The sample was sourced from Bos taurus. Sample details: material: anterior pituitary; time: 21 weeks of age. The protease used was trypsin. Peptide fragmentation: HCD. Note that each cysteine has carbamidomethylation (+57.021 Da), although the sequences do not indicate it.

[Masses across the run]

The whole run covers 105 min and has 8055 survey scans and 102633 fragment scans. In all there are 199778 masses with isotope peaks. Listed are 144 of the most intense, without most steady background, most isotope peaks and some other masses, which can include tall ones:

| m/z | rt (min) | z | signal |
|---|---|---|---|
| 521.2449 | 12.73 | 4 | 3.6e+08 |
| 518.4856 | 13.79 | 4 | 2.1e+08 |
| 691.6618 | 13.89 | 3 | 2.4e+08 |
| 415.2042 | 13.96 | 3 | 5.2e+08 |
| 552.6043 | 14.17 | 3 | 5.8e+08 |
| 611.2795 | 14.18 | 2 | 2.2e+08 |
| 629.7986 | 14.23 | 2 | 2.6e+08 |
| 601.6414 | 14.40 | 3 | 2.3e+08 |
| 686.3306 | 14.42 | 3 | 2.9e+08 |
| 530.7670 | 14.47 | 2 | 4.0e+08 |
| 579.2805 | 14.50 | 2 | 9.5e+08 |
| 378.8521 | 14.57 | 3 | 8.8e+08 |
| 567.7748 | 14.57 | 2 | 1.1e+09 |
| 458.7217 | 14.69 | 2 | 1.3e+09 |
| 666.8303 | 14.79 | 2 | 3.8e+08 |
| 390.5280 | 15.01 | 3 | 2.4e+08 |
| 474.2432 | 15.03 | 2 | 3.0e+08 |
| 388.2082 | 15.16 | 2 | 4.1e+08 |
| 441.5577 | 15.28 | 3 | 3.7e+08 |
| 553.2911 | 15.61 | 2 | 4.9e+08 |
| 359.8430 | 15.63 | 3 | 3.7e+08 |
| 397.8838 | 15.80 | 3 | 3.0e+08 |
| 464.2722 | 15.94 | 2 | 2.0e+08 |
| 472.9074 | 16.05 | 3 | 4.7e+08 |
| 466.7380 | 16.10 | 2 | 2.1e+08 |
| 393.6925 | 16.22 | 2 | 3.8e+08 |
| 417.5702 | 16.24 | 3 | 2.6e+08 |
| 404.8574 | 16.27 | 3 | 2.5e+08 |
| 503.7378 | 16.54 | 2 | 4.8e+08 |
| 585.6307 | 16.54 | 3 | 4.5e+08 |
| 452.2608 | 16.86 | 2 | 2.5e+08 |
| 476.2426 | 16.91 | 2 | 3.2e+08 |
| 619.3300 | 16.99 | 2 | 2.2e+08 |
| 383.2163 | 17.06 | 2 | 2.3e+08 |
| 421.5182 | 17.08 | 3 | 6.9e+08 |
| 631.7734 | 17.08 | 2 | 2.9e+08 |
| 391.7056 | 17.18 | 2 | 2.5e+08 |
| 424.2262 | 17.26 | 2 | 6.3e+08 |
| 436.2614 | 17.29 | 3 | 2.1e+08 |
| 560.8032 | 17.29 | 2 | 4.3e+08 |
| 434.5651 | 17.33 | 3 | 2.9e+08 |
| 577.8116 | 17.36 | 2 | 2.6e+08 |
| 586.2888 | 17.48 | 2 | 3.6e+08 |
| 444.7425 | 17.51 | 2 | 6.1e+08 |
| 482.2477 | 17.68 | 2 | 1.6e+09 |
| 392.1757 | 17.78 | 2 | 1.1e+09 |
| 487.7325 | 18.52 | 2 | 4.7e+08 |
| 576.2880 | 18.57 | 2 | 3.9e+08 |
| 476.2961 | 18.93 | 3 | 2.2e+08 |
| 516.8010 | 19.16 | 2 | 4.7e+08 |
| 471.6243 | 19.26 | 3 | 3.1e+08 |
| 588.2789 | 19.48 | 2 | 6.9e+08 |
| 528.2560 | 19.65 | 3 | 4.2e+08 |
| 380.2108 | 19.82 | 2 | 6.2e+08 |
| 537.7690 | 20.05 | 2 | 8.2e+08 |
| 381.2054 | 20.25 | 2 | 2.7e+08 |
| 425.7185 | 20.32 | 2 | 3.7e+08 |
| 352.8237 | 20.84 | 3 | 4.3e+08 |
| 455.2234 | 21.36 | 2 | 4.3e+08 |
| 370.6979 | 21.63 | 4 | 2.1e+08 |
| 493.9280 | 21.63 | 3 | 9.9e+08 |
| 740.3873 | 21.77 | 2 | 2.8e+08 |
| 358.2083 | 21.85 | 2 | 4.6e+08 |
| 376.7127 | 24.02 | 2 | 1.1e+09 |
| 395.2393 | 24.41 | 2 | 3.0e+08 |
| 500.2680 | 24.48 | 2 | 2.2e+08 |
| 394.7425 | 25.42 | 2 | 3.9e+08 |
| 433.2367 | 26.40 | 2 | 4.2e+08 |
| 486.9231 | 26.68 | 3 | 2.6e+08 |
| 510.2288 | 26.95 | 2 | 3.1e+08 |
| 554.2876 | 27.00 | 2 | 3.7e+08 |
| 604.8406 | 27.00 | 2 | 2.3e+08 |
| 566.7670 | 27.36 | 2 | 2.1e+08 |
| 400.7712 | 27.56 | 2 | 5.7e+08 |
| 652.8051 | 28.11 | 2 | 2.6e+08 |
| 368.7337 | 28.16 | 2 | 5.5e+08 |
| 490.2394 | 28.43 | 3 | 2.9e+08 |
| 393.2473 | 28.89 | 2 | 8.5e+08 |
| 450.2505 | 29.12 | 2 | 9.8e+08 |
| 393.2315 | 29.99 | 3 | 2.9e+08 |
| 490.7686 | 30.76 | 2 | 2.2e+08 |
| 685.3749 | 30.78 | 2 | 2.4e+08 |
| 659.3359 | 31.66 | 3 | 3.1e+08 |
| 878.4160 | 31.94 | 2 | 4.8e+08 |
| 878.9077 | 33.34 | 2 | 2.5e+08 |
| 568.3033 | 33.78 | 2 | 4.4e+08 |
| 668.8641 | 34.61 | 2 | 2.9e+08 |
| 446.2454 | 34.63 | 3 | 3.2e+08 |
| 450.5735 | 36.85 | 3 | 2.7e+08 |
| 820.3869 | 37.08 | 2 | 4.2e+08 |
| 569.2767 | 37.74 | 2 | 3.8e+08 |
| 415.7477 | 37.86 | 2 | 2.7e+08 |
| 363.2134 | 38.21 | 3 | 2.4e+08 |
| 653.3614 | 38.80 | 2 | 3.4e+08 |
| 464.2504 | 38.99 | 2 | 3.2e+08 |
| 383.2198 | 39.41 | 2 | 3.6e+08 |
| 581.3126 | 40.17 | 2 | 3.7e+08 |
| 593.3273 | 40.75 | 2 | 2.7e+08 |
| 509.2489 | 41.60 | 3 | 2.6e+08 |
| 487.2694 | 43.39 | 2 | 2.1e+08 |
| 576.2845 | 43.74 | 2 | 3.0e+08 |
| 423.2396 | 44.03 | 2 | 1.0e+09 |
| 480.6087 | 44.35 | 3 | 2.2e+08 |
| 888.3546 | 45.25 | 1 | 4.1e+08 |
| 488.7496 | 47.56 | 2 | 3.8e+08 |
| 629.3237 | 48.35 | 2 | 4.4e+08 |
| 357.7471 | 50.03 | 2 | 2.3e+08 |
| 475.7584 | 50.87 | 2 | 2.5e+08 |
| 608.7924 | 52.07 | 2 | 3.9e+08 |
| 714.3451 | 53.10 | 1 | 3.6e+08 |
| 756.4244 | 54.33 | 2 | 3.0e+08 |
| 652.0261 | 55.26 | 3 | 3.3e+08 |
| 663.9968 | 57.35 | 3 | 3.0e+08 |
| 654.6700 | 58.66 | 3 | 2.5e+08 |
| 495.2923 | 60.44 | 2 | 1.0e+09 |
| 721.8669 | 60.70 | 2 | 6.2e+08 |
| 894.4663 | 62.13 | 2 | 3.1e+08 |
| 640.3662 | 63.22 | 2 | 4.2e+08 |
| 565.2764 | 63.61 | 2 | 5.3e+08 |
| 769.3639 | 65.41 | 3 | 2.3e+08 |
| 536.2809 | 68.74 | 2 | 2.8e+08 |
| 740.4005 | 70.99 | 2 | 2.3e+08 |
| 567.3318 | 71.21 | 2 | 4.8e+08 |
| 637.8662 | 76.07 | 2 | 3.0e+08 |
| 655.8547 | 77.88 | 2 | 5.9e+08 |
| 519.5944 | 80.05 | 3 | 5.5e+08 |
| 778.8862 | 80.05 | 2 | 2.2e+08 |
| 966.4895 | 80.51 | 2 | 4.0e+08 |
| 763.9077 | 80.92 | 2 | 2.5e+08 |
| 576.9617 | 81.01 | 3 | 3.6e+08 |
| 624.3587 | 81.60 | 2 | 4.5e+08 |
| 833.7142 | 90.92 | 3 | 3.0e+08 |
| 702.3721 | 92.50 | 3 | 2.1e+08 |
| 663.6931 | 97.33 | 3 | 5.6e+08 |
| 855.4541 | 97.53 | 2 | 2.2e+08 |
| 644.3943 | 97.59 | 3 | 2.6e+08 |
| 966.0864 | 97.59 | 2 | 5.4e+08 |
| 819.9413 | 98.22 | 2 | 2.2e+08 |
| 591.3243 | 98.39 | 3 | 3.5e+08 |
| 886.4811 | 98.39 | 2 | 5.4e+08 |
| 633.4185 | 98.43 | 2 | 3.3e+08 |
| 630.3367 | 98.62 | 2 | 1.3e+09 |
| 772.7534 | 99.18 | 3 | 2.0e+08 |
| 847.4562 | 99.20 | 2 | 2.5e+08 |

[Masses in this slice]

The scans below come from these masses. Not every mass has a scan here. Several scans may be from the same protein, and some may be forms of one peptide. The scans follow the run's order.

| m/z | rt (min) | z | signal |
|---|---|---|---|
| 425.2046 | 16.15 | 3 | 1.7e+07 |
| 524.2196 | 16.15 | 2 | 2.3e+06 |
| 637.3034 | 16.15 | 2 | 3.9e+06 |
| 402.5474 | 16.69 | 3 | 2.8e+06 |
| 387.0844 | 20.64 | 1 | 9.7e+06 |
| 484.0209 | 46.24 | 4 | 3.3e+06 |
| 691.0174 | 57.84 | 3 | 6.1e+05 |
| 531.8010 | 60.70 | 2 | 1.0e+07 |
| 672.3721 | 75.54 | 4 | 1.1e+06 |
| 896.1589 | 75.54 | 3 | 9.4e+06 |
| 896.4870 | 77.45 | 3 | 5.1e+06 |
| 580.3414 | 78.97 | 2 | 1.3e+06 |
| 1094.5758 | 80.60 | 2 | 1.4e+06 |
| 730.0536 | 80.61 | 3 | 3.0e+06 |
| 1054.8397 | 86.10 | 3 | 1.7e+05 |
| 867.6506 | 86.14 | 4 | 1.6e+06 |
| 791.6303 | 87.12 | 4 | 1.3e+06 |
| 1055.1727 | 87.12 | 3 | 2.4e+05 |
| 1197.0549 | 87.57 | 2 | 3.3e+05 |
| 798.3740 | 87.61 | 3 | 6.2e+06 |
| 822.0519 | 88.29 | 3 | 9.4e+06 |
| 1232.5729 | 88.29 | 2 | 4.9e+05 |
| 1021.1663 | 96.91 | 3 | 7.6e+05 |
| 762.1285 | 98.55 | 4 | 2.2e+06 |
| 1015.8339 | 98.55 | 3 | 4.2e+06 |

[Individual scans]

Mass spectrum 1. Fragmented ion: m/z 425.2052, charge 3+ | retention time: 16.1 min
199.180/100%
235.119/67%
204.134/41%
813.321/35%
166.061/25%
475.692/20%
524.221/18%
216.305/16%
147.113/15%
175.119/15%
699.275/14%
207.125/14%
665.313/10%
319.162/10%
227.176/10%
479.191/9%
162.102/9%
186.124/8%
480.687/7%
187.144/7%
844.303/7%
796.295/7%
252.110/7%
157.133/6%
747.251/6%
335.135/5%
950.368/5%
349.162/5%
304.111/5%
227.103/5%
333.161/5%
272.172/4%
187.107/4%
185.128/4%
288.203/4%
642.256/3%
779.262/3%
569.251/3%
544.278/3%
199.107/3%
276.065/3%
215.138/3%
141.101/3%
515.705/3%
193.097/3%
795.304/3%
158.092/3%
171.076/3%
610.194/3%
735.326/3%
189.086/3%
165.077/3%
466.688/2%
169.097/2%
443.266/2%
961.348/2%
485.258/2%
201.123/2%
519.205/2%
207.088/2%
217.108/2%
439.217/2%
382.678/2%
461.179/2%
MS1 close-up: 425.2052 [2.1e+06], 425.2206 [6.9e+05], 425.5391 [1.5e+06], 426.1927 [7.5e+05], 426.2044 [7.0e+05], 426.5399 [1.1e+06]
Peak annotations: 147.113 -> y1 +K; 204.134 -> y2 +G; 319.162 -> y3 +D; 479.191 -> y4 +C; 642.256 -> y5 +Y; 699.275 -> y6 +G; 813.321 -> y7 +N; 475.692 -> y8^2 +H; 524.221 -> y9^2 +P; 227.176 -> b2 +LI; 186.124 -> y2-H2O; 187.107 -> y2-NH3; 461.179 -> y4-H2O; 795.304 -> y7-H2O; 796.295 -> y7-NH3; 466.688 -> y8-H2O^2; 515.705 -> y9-NH3^2; 199.180 -> a2; 207.125 -> int PH-CO; 235.119 -> int PH; 252.110 -> int HN; 276.065 -> int CD; 335.135 -> int NGY; 349.162 -> int PHN; 569.251 -> int PHNGY
Candidate: LIPHNGYCDGK - 0.99

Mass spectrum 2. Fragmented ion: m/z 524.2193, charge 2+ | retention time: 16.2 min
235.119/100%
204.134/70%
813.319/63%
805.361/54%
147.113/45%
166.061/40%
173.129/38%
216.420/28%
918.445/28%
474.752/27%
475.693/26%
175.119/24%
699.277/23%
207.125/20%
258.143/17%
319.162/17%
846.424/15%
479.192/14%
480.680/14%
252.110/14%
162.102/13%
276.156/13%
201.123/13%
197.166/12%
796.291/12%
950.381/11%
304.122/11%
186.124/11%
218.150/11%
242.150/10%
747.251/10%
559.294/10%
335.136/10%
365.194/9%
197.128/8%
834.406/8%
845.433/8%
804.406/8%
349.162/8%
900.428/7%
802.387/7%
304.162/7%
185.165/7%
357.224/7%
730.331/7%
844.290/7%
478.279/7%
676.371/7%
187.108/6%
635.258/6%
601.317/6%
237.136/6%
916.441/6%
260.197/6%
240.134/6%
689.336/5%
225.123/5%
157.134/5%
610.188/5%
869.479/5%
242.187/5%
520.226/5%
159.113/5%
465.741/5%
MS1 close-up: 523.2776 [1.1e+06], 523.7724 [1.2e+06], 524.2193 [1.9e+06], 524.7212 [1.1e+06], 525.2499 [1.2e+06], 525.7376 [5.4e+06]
Against scan 1, this peptide measures about 226.17 Da lighter. The two peak together, so the shorter may have broken off the longer in the ion source. Recurring here: that scan's y1, y2, y3, y4, y6, y7 and y8^2.
Peak annotations: 147.113 -> y1 +K; 204.134 -> y2 +G; 319.162 -> y3 +D; 479.192 -> y4 +C; 699.277 -> y6 +GY; 813.319 -> y7 +N; 950.381 -> y8 +H; 475.693 -> y8^2; 235.119 -> b2 +PH; 349.162 -> b3 +N; 186.124 -> y2-H2O; 187.108 -> y2-NH3; 796.291 -> y7-NH3; 207.125 -> a2; 252.110 -> int HN; 335.136 -> int NGY
Candidate: PHNGYCDGK - 0.99

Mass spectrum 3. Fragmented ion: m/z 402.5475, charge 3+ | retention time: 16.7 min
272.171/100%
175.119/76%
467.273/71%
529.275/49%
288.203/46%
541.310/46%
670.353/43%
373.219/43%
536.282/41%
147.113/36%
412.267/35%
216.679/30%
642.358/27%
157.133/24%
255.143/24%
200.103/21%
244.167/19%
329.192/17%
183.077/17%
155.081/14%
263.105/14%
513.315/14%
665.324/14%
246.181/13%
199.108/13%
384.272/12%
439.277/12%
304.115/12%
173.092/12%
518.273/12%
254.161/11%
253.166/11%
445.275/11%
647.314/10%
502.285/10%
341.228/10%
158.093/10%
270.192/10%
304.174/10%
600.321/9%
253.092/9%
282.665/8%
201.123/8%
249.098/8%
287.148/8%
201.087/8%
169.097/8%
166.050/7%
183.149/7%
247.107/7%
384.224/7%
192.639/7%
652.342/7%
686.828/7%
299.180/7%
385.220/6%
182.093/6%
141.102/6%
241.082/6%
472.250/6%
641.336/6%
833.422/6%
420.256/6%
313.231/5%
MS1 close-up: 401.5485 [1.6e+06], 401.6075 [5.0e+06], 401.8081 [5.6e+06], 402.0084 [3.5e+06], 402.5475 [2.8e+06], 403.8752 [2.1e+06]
Peak annotations: 175.119 -> y1 +R; 272.171 -> y2 +P; 373.219 -> y3 +T; 536.282 -> y4 +Y; 665.324 -> y5 +E; 270.192 -> b2 +LR; 341.228 -> b3 +A; 412.267 -> b4 +A; 541.310 -> b5 +E; 670.353 -> b6 +E; 833.422 -> b7 +Y; 158.093 -> y1-NH3; 254.161 -> y2-H2O; 255.143 -> y2-NH3; 518.273 -> y4-H2O; 647.314 -> y5-H2O; 253.166 -> b2-NH3; 652.342 -> b6-H2O; 313.231 -> a3; 384.272 -> a4; 513.315 -> a5; 173.092 -> int AE-CO; 183.077 -> int AE-H2O; 199.108 -> int TP; 201.087 -> int AE
Candidate: LRAAEEYTPR - 0.99
Likely also present: AARPAPLGAEPR (3+), giving 299.180 -> b3; 467.273 -> b5; 472.250 -> y4; 529.275 -> y5; 642.358 -> y6

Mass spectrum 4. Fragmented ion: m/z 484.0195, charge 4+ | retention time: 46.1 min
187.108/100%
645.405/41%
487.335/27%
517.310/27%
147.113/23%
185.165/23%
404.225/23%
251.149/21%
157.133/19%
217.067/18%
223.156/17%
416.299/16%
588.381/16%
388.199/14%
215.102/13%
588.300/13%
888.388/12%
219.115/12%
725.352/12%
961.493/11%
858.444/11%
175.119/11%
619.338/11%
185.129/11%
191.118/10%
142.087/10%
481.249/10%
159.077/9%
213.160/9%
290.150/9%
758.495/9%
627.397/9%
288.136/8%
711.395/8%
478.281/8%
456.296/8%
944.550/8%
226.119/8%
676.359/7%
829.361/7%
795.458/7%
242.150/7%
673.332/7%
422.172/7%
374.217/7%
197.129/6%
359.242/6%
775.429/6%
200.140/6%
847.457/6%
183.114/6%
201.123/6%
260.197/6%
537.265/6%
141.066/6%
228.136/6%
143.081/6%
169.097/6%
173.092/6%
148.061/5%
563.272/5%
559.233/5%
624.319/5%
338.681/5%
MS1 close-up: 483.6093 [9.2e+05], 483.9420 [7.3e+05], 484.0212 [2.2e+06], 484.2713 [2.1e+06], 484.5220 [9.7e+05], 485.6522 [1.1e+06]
Peak annotations: 147.113 -> y1 +K; 416.299 -> y3 +IR; 487.335 -> y4 +A; 588.381 -> y5 +T; 645.405 -> y6 +G; 758.495 -> y7 +L; 944.550 -> y9 +GE; 215.102 -> b2 +DV; 588.300 -> b11^2; 200.140 -> y3-NH3^2; 627.397 -> y6-H2O; 187.108 -> a2
Candidate: DVGPHRDLVGELGTAIRK - 0.90

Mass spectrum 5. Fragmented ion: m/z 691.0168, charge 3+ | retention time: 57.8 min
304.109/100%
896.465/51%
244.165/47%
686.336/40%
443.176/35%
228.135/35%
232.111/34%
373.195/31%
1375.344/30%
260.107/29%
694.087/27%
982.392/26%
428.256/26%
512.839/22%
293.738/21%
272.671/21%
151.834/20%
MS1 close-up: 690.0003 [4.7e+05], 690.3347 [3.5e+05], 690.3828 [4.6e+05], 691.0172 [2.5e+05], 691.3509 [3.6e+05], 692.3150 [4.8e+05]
Peak annotations: 244.165 -> y2 +PK; 686.336 -> y6; 896.465 -> y8 +PI; 260.107 -> b2 +CV; 373.195 -> b3 +L; 232.111 -> a2; 443.176 -> int PETD
Candidate: CVLVSNLNSTSPIPETDPK - 0.90

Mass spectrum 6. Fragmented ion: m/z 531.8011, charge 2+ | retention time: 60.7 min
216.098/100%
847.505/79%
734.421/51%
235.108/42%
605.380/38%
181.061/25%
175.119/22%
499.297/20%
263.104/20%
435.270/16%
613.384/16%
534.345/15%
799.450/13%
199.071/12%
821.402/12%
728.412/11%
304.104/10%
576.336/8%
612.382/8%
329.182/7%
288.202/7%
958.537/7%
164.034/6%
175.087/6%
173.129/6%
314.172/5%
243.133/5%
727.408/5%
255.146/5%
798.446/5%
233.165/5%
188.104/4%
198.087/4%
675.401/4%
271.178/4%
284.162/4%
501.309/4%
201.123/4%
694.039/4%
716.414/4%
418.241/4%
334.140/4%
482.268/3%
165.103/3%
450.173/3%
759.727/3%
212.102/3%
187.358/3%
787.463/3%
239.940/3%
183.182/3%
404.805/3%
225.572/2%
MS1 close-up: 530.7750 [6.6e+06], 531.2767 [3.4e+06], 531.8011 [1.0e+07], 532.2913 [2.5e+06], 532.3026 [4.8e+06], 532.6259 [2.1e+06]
Peak annotations: 175.119 -> y1 +R; 288.202 -> y2 +L; 435.270 -> y3 +F; 534.345 -> y4 +V; 605.380 -> y5 +A; 734.421 -> y6 +E; 847.505 -> y7 +L; 216.098 -> b2 +SQ; 329.182 -> b3 +L; 271.178 -> y2-NH3; 418.241 -> y3-NH3; 716.414 -> y6-H2O; 958.537 -> y8-NH3; 198.087 -> b2-H2O; 199.071 -> b2-NH3; 188.104 -> a2; 243.133 -> int LE; 314.172 -> int LEA
Candidate: SQLEAVFLR - 0.99
Likely also present: DFADIPNLR (2+), giving 263.104 -> b2; 334.140 -> b3; 499.297 -> y4; 612.382 -> y5; 727.408 -> y6; 798.446 -> y7

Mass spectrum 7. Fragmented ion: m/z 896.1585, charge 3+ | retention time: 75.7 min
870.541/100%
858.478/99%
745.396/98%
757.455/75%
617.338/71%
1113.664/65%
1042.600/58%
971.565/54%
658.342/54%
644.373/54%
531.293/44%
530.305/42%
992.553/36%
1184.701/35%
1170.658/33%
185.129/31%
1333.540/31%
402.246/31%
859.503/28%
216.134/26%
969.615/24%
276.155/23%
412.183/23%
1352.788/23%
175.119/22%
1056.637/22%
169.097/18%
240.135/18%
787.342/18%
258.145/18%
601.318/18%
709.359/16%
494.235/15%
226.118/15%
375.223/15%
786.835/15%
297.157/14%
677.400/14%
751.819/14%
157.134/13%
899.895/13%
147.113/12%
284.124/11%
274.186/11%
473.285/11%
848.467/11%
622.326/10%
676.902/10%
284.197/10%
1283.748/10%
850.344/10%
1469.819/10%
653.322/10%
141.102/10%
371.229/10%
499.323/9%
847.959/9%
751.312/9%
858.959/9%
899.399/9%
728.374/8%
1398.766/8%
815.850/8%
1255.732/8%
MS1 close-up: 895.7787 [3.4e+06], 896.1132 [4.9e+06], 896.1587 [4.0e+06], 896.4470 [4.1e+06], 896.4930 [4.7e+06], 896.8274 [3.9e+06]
Peak annotations: 175.119 -> y1 +R; 274.186 -> y2 +V; 402.246 -> y3 +Q; 473.285 -> y4 +A; 530.305 -> y5 +G; 617.338 -> y6 +S; 745.396 -> y7 +Q; 858.478 -> y8 +L; 971.565 -> y9 +L; 1042.600 -> y10 +A; 1170.658 -> y11 +Q; 1283.748 -> y12 +L; 1398.766 -> y13 +D; 1469.819 -> y14 +A; 847.959 -> y16^2 +PQ; 185.129 -> b2 +IA; 284.197 -> b3 +V; 371.229 -> b4 +S; 499.323 -> b5 +K; 992.553 -> b10; 728.374 -> y7-NH3; 375.223 -> b8-H2O^2; 157.134 -> a2; 216.134 -> int SK; 226.118 -> int PQ; 240.135 -> int AVS-H2O; 258.145 -> int AVS; 297.157 -> int PQA; 412.183 -> int PQAD; 494.235 -> int PNGPQ; 653.322 -> int PQADLQ; 848.467 -> y16^2+i
Candidate: IAVSKPNGPQPQADLQALLQSGAQVR - 0.99

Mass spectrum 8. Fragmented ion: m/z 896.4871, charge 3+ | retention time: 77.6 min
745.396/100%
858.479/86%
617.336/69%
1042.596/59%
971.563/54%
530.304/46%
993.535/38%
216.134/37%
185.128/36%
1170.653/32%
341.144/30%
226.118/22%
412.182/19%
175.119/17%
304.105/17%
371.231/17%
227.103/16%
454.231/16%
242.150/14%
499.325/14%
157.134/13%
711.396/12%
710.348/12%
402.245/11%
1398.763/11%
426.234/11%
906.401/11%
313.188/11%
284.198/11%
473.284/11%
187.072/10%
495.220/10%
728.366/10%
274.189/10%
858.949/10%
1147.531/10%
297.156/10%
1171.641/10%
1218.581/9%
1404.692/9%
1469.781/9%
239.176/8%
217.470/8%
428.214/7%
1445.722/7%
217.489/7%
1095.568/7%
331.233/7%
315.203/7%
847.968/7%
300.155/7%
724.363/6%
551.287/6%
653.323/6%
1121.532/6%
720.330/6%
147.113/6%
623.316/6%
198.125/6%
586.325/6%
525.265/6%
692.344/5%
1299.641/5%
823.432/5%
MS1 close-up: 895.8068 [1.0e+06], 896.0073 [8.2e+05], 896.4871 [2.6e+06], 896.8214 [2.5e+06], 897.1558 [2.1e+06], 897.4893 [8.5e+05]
Against scan 7, this peptide measures about 0.99 Da heavier. Recurring here: scan 7's y6, y7, y8, y9, y10, y11, y13 and y16^2. Moved by the same mass: that scan's b10 to 993.535.
Peak annotations: 175.119 -> y1 +R; 274.189 -> y2 +V; 402.245 -> y3 +Q; 473.284 -> y4 +A; 530.304 -> y5 +G; 617.336 -> y6 +S; 745.396 -> y7 +Q; 858.479 -> y8 +L; 971.563 -> y9 +L; 1042.596 -> y10 +A; 1170.653 -> y11 +Q; 1398.763 -> y13 +DL; 1469.781 -> y14 +A; 847.968 -> y16^2 +PQ; 185.128 -> b2 +IA; 284.198 -> b3 +V; 371.231 -> b4 +S; 499.325 -> b5 +K; 711.396 -> b7 +PN[+0.9840]; 993.535 -> b10 +GPQ; 1404.692 -> b14; 823.432 -> b16^2 +LQ; 858.949 -> b17^2 +A; 728.366 -> y7-NH3; 157.134 -> a2; 187.072 -> int AD; 198.125 -> int PQ-CO; 216.134 -> int SK; 226.118 -> int PQ; 242.150 -> int LQ; 297.156 -> int PQA; 300.155 -> int ADL; 313.188 -> int SKP; 315.203 -> int VSK; 412.182 -> int PQAD; 428.214 -> int SKPN[+0.9840]; 495.220 -> int PN[+0.9840]GPQ; 525.265 -> int PQADL; 653.323 -> int PQADLQ
Candidate: IAVSKPN[+0.9840]GPQPQADLQALLQSGAQVR - 0.99

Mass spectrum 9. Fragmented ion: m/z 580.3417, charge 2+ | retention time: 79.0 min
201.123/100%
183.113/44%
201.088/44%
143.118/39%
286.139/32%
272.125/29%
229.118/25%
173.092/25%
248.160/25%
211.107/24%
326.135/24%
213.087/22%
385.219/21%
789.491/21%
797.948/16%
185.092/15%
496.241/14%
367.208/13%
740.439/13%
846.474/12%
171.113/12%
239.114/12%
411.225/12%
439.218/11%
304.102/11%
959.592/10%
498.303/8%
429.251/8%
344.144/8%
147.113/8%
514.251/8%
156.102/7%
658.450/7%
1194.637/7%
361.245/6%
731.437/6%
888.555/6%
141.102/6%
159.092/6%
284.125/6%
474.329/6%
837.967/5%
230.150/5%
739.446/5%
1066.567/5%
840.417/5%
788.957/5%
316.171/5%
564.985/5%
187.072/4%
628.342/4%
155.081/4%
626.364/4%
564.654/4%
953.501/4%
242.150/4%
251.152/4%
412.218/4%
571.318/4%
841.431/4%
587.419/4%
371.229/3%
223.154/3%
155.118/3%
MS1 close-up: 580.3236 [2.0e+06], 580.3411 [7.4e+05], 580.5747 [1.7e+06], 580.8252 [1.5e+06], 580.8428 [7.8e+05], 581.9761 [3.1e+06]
Peak annotations: 147.113 -> y1 +K; 248.160 -> y2 +T; 361.245 -> y3 +L; 474.329 -> y4 +L; 587.419 -> y5 +I; 658.450 -> y6 +A; 789.491 -> y7 +M; 888.555 -> y8 +V; 959.592 -> y9 +A; 201.088 -> b2 +AE; 272.125 -> b3 +A; 230.150 -> y2-H2O; 173.092 -> a2; 316.171 -> int MAI; 429.251 -> int MAIL
Candidate: AEAVMAILLTK - 0.99
Likely also present: EVDIGIPDATGRLEILQIHTK (4+), giving 229.118 -> b2; 344.144 -> b3; 385.219 -> y3; 498.303 -> y4; 514.251 -> b5; 626.364 -> y5; 739.446 -> y6

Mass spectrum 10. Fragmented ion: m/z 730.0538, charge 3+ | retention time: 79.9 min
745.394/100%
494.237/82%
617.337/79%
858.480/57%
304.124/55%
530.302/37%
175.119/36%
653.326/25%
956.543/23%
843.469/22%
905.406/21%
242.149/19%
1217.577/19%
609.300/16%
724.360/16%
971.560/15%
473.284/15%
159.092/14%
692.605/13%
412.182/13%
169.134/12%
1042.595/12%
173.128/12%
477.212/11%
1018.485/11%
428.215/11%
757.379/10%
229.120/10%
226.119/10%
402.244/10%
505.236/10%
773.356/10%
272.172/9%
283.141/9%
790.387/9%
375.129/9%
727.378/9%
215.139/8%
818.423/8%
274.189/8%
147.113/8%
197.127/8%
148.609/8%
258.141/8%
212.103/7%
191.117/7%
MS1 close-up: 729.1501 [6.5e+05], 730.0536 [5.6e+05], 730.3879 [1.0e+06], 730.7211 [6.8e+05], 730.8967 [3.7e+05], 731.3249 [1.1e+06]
Compared with scan 7, this peptide measures about 498.31 Da lighter. Shared peaks include scan 7's y3, y4, y5, y6, y7, y8, y9 and y10. Shifted by that mass: scan 7's b10 to 494.237 (b5 here).
Peak annotations: 175.119 -> y1 +R; 274.189 -> y2 +V; 402.244 -> y3 +Q; 473.284 -> y4 +A; 530.302 -> y5 +G; 617.337 -> y6 +S; 745.394 -> y7 +Q; 858.480 -> y8 +L; 971.560 -> y9 +L; 1042.595 -> y10 +A; 212.103 -> b2 +PN; 494.237 -> b5 +GPQ; 790.387 -> b8 +PQA; 905.406 -> b9 +D; 1018.485 -> b10 +L; 1217.577 -> b12 +QA; 727.378 -> y7-H2O; 477.212 -> b5-NH3; 773.356 -> b8-NH3; 226.119 -> int PQ; 229.120 -> int DL; 242.149 -> int LQ; 283.141 -> int GPQ; 412.182 -> int PQAD; 428.215 -> int QADL; 653.326 -> int PQADLQ
Candidate: PNGPQPQADLQALLQSGAQVR - 0.99

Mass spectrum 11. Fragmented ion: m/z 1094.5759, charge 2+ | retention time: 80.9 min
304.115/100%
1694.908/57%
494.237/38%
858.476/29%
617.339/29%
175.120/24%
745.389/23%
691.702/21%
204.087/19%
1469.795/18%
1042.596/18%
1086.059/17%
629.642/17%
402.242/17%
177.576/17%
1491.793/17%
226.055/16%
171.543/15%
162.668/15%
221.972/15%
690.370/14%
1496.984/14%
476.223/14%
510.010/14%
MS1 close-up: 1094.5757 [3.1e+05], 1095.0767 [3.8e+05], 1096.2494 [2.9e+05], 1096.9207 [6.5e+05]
Same neutral mass as scan 10, at another charge. Recurring here: scan 10's b5, y1, y3, y6, y7, y8 and y10.
Peak annotations: 175.120 -> y1 +R; 402.242 -> y3 +QV; 617.339 -> y6 +SGA; 745.389 -> y7 +Q; 858.476 -> y8 +L; 1042.596 -> y10 +AL; 1469.795 -> y14; 1694.908 -> y16 +PQ; 494.237 -> b5; 476.223 -> b5-H2O; 1086.059 -> p-NH3^2
Candidate: PNGPQPQADLQALLQSGAQVR - 0.90

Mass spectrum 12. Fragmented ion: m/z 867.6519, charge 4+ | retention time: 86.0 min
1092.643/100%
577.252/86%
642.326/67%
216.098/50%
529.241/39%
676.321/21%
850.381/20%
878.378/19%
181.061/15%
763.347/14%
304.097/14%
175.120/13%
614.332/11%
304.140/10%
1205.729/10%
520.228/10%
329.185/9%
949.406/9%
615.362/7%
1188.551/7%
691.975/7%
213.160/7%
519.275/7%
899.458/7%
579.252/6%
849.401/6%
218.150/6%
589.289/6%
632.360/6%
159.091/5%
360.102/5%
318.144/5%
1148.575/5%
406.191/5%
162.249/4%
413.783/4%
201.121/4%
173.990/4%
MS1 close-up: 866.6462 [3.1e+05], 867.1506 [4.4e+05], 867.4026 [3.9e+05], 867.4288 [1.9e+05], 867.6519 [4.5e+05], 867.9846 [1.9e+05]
Peak annotations: 175.120 -> y1 +R; 406.191 -> y3 +AC; 520.228 -> y4 +N; 577.252 -> y5 +G; 676.321 -> y6 +V; 763.347 -> y7 +S; 878.378 -> y8 +D; 949.406 -> y9 +A; 216.098 -> b2 +SQ; 329.185 -> b3 +L; 159.091 -> W immonium
Candidate: SQLEAVFLRDWDSPYSHDLDAAADSVGNACR at M+2 - 0.90

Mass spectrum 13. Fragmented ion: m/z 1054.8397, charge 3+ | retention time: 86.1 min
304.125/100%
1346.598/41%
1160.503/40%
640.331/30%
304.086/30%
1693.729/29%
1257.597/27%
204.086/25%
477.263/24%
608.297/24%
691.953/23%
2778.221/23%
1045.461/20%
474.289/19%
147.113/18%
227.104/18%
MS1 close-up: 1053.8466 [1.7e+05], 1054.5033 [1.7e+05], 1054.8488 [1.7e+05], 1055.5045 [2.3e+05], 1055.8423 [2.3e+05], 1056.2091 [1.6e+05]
Peak annotations: 147.113 -> y1 +K; 477.263 -> y5; 608.297 -> y6 +M; 1045.461 -> y10; 1160.503 -> y11 +D; 1346.598 -> y13 +SV; 1693.729 -> y16 +AEF; 640.331 -> b6; 1257.597 -> b11; 227.104 -> b2-NH3
Candidate: KDPEGLFLQDNIVAEFSVDENGHMSATAK - 0.90

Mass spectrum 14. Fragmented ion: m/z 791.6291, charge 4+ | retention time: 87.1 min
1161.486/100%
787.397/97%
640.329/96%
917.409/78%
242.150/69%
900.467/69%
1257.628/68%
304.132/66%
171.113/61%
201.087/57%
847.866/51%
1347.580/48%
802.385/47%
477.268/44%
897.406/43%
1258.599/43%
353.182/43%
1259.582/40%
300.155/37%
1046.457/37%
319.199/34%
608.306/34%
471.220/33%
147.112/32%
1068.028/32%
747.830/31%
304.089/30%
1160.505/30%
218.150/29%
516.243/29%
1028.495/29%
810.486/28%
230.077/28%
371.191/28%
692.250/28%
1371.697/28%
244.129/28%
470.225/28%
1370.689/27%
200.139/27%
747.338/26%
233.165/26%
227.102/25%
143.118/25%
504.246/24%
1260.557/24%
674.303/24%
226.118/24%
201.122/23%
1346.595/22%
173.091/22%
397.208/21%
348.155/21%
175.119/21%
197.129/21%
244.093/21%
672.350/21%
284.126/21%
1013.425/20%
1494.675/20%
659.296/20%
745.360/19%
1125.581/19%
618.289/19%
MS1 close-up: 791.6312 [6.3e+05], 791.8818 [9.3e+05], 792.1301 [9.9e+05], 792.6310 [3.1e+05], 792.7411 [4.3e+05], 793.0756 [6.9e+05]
Against scan 13, the neutral mass is about 0.99 Da heavier. Shared peaks include scan 13's b6, y1, y5 and y6. Moved by the same mass: that scan's y10 to 1046.457, y11 to 1161.486, y13 to 1347.580.
Peak annotations: 147.112 -> y1 +K; 218.150 -> y2 +A; 319.199 -> y3 +T; 477.268 -> y5 +SA; 608.306 -> y6 +M; 745.360 -> y7 +H; 802.385 -> y8 +G; 917.409 -> y9 +N[+0.9840]; 1046.457 -> y10 +E; 1161.486 -> y11 +D; 1260.557 -> y12 +V; 1347.580 -> y13 +S; 674.303 -> y13^2; 1494.675 -> y14 +F; 747.830 -> y14^2; 847.866 -> y16^2 +AE; 897.406 -> y17^2 +V; 244.129 -> b2 +KD; 470.225 -> b4 +PE; 640.329 -> b6 +GL; 787.397 -> b7 +F; 900.467 -> b8 +L; 1257.628 -> b11 +QDN; 1370.689 -> b12 +I; 200.139 -> y2-H2O; 201.122 -> y2-NH3; 226.118 -> b2-H2O; 227.102 -> b2-NH3; 143.118 -> int GL-CO; 171.113 -> int GL; 173.091 -> int AT; 201.087 -> int AE; 230.077 -> int DN; 242.150 -> int LQ; 244.093 -> int QD; 284.126 -> int PEG; 300.155 -> int EGL; 348.155 -> int AEF; 397.208 -> int PEGL; 471.220 -> int LQDN; 504.246 -> int FLQD; 1371.697 -> b12+i
Candidate: KDPEGLFLQDNIVAEFSVDEN[+0.9840]GHMSATAK - 0.99

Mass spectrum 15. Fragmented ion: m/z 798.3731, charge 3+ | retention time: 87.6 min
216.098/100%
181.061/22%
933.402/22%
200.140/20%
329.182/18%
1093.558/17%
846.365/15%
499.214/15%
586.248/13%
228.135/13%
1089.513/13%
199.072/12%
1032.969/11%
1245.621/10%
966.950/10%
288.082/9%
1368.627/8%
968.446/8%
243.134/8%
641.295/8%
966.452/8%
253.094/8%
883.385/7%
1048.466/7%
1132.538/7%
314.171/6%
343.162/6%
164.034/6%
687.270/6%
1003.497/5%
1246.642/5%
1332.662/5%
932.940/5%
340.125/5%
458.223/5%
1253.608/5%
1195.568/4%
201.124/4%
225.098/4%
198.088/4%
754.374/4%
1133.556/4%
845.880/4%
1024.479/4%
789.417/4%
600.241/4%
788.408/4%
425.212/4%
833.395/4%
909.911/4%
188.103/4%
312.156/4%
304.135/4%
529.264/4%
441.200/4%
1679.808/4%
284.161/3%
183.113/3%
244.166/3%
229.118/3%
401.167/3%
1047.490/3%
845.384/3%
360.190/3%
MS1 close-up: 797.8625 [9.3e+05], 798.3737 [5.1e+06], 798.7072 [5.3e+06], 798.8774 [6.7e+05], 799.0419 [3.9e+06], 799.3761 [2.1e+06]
Peak annotations: 499.214 -> y4; 586.248 -> y5 +S; 846.365 -> y7 +PY; 933.402 -> y8 +S; 883.385 -> y14^2; 932.940 -> y15^2 +V; 968.446 -> y16^2 +A; 1032.969 -> y17^2 +E; 1089.513 -> y18^2 +L; 216.098 -> b2 +SQ; 329.182 -> b3 +L; 458.223 -> b4 +E; 529.264 -> b5 +A; 229.118 -> y2-H2O; 198.088 -> b2-H2O; 199.072 -> b2-NH3; 312.156 -> b3-NH3; 441.200 -> b4-NH3; 188.103 -> a2; 225.098 -> int SH; 243.134 -> int LE; 253.094 -> int HD; 314.171 -> int LEA; 340.125 -> int SHD; 600.241 -> int PYSHD
Candidate: SQLEAVFLRDWDSPYSHDLD - 0.90

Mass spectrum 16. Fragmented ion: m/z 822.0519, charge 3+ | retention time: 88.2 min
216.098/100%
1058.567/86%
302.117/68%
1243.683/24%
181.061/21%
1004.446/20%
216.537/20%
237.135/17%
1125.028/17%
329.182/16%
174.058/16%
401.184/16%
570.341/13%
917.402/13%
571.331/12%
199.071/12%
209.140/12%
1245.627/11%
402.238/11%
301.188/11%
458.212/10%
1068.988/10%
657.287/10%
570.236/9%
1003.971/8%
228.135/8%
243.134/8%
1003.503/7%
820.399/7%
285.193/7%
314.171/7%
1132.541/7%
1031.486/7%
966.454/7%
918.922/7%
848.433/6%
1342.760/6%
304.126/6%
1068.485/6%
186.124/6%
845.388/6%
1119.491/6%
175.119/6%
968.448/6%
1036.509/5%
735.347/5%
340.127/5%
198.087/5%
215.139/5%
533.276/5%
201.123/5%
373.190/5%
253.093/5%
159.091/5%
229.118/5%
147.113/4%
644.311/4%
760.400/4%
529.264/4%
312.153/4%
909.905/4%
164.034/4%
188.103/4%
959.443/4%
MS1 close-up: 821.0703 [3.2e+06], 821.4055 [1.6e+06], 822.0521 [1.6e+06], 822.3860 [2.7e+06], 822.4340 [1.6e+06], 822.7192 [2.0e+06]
Against scan 15, the neutral mass is about 71.04 Da heavier. The peaks in common include that scan's b2, b3 and b5. Shifted by that mass, divided by the ion's charge: scan 15's y5 to 657.287 (y6 here), y7 to 917.402 (y8 here), y8 to 1004.446 (y9 here), y14^2 to 918.922 (y15^2 here), y15^2 to 968.448 (y16^2 here).
Peak annotations: 657.287 -> y6; 917.402 -> y8 +PY; 1004.446 -> y9 +S; 845.388 -> y14^2; 918.922 -> y15^2 +F; 968.448 -> y16^2 +V; 1003.971 -> y17^2 +A; 1068.485 -> y18^2 +E; 1125.028 -> y19^2 +L; 216.098 -> b2 +SQ; 329.182 -> b3 +L; 529.264 -> b5 +EA; 909.905 -> y15-H2O^2; 959.443 -> y16-H2O^2; 198.087 -> b2-H2O; 199.071 -> b2-NH3; 312.153 -> b3-NH3; 188.103 -> a2; 301.188 -> a3; 314.171 -> int LEA; 340.127 -> int SHD; 159.091 -> W immonium; 1068.988 -> y18^2+i
Candidate: SQLEAVFLRDWDSPYSHDLDA - 0.90

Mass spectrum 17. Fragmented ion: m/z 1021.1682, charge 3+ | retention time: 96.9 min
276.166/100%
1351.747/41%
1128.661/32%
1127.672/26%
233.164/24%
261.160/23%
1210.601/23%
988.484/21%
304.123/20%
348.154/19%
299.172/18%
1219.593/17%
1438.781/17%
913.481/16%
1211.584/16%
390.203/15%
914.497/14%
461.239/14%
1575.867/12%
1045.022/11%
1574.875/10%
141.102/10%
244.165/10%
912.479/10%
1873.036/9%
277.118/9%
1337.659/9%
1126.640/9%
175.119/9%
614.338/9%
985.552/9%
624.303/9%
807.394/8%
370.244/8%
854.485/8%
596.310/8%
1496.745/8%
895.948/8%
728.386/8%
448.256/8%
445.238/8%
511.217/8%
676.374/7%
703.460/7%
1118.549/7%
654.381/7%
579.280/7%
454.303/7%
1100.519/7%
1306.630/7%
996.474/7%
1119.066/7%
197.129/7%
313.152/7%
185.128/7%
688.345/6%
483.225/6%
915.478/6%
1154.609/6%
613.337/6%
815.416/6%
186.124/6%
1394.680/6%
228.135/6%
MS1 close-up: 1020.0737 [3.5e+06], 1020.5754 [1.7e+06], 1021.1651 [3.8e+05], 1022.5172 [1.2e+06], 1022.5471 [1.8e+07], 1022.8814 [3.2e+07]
Peak annotations: 175.119 -> y1 +R; 276.166 -> y2 +T; 596.310 -> y9^2; 688.345 -> y11^2 +PS; 895.948 -> y16^2; 988.484 -> y18^2 +GQ; 1045.022 -> y19^2 +L; 1118.549 -> y20^2 +F; 1219.593 -> y21^2 +W[+15.9949]; 261.160 -> b2 +IF; 390.203 -> b3 +E; 461.239 -> b4 +A; 624.303 -> b5 +Y; 1210.601 -> y21-H2O^2; 233.164 -> a2; 299.172 -> int LGQ; 348.154 -> int FEA; 511.217 -> int FEAY
Candidate: IFEAYW[+15.9949]FLGQAGSSIPSTWPRPYDTR - 0.40

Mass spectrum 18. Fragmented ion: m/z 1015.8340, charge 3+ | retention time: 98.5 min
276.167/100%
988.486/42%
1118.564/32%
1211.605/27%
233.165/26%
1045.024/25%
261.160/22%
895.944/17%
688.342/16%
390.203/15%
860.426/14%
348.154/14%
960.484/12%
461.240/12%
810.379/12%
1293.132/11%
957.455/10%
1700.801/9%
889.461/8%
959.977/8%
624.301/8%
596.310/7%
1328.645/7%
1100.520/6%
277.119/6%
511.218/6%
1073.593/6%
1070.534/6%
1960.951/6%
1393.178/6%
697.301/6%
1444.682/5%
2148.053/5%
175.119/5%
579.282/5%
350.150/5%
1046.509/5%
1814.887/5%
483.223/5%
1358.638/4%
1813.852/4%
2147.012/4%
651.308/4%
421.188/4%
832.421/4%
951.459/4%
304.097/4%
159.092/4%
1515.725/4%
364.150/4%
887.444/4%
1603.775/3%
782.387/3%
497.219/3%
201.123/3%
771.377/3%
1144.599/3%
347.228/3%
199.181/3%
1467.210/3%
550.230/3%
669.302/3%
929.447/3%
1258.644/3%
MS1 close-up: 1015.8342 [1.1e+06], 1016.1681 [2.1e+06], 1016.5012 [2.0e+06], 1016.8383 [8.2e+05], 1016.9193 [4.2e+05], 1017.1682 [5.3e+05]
Peak annotations: 175.119 -> y1 +R; 276.167 -> y2 +T; 651.308 -> y5 +PYD; 688.342 -> y11^2; 860.426 -> y15^2; 895.944 -> y16^2 +A; 959.977 -> y17^2 +Q; 988.486 -> y18^2 +G; 1045.024 -> y19^2 +L; 1118.564 -> y20^2 +F; 1211.605 -> y21^2 +W; 1293.132 -> y22^2 +Y; 1328.645 -> y23^2 +A; 1393.178 -> y24^2 +E; 261.160 -> b2 +IF; 390.203 -> b3 +E; 461.240 -> b4 +A; 624.301 -> b5 +Y; 810.379 -> b6 +W; 957.455 -> b7 +F; 1070.534 -> b8 +L; 887.444 -> y7-NH3; 1358.638 -> y11-NH3; 951.459 -> y17-NH3^2; 233.165 -> a2; 596.310 -> a5; 782.387 -> a6; 201.123 -> int SI; 277.119 -> int FE; 348.154 -> int FEA; 350.150 -> int YW; 364.150 -> int EAY; 421.188 -> int AYW; 497.219 -> int YWF; 511.218 -> int FEAY; 550.230 -> int EAYW; 159.092 -> W immonium; 960.484 -> y17^2+i
Candidate: IFEAYWFLGQAGSSIPSTWPRPYDTR - 0.99

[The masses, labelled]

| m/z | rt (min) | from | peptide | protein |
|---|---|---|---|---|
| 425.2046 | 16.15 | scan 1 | LIPHNGYCDGK | RBP4 |
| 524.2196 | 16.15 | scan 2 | PHNGYCDGK | RBP4 |
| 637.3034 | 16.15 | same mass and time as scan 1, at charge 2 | LIPHNGYCDGK | RBP4 |
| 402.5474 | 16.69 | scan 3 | LRAAEEYTPR | FASN |
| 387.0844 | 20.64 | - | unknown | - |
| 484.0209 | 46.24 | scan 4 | DVGPHRDLVGELGTAIRK | FUCA1 |
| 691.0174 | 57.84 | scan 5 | CVLVSNLNSTSPIPETDPK | FASN |
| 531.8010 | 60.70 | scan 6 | SQLEAVFLR | PLD3 |
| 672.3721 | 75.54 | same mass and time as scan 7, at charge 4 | IAVSKPNGPQPQADLQALLQSGAQVR | PLD3 |
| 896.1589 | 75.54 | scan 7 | IAVSKPNGPQPQADLQALLQSGAQVR | PLD3 |
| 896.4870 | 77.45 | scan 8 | IAVSKPN[+0.9840]GPQPQADLQALLQSGAQVR | PLD3 |
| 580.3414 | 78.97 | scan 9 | AEAVMAILLTK | a variant or close relative of FASN |
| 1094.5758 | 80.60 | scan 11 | PNGPQPQADLQALLQSGAQVR | PLD3 |
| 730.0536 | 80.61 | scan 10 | PNGPQPQADLQALLQSGAQVR | PLD3 |
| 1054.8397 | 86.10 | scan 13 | KDPEGLFLQDNIVAEFSVDENGHMSATAK | RBP4 |
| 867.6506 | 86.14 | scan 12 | SQLEAVFLRDWDSPYSHDLDAAADSVGNACR at M+2 | PLD3 |
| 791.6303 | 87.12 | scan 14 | KDPEGLFLQDNIVAEFSVDEN[+0.9840]GHMSATAK | RBP4 |
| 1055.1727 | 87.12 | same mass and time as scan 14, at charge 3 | KDPEGLFLQDNIVAEFSVDEN[+0.9840]GHMSATAK | RBP4 |
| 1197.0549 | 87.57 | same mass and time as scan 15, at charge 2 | SQLEAVFLRDWDSPYSHDLD | PLD3 |
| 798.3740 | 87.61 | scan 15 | SQLEAVFLRDWDSPYSHDLD | PLD3 |
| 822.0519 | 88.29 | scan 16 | SQLEAVFLRDWDSPYSHDLDA | PLD3 |
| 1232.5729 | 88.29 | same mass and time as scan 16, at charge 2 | SQLEAVFLRDWDSPYSHDLDA | PLD3 |
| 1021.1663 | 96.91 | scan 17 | IFEAYW[+15.9949]FLGQAGSSIPSTWPRPYDTR (only a guess) | PLD3, if the peptide is right |
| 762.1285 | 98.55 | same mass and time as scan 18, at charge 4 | IFEAYWFLGQAGSSIPSTWPRPYDTR | PLD3 |
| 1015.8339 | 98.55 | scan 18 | IFEAYWFLGQAGSSIPSTWPRPYDTR | PLD3 |

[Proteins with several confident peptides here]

- Scans 1, 2, 13 and 14: 3 peptides of Retinol-binding protein 4 (RBP4, P18902). These scans cover residues 30-58 and 167-177 of its 183 residues.
- Scans 3, 5 and 9: 3 peptides of Fatty acid synthase (FASN, Q71SP7) or of its close relatives.
- Scans 6, 7, 8, 10, 11, 12, 15, 16 and 18: 7 peptides of 5'-3' exonuclease PLD3 (PLD3, Q2KJJ8). These scans cover residues 163-188, 247-272 and 458-488 of its 490 residues. Scan 17 may belong here too.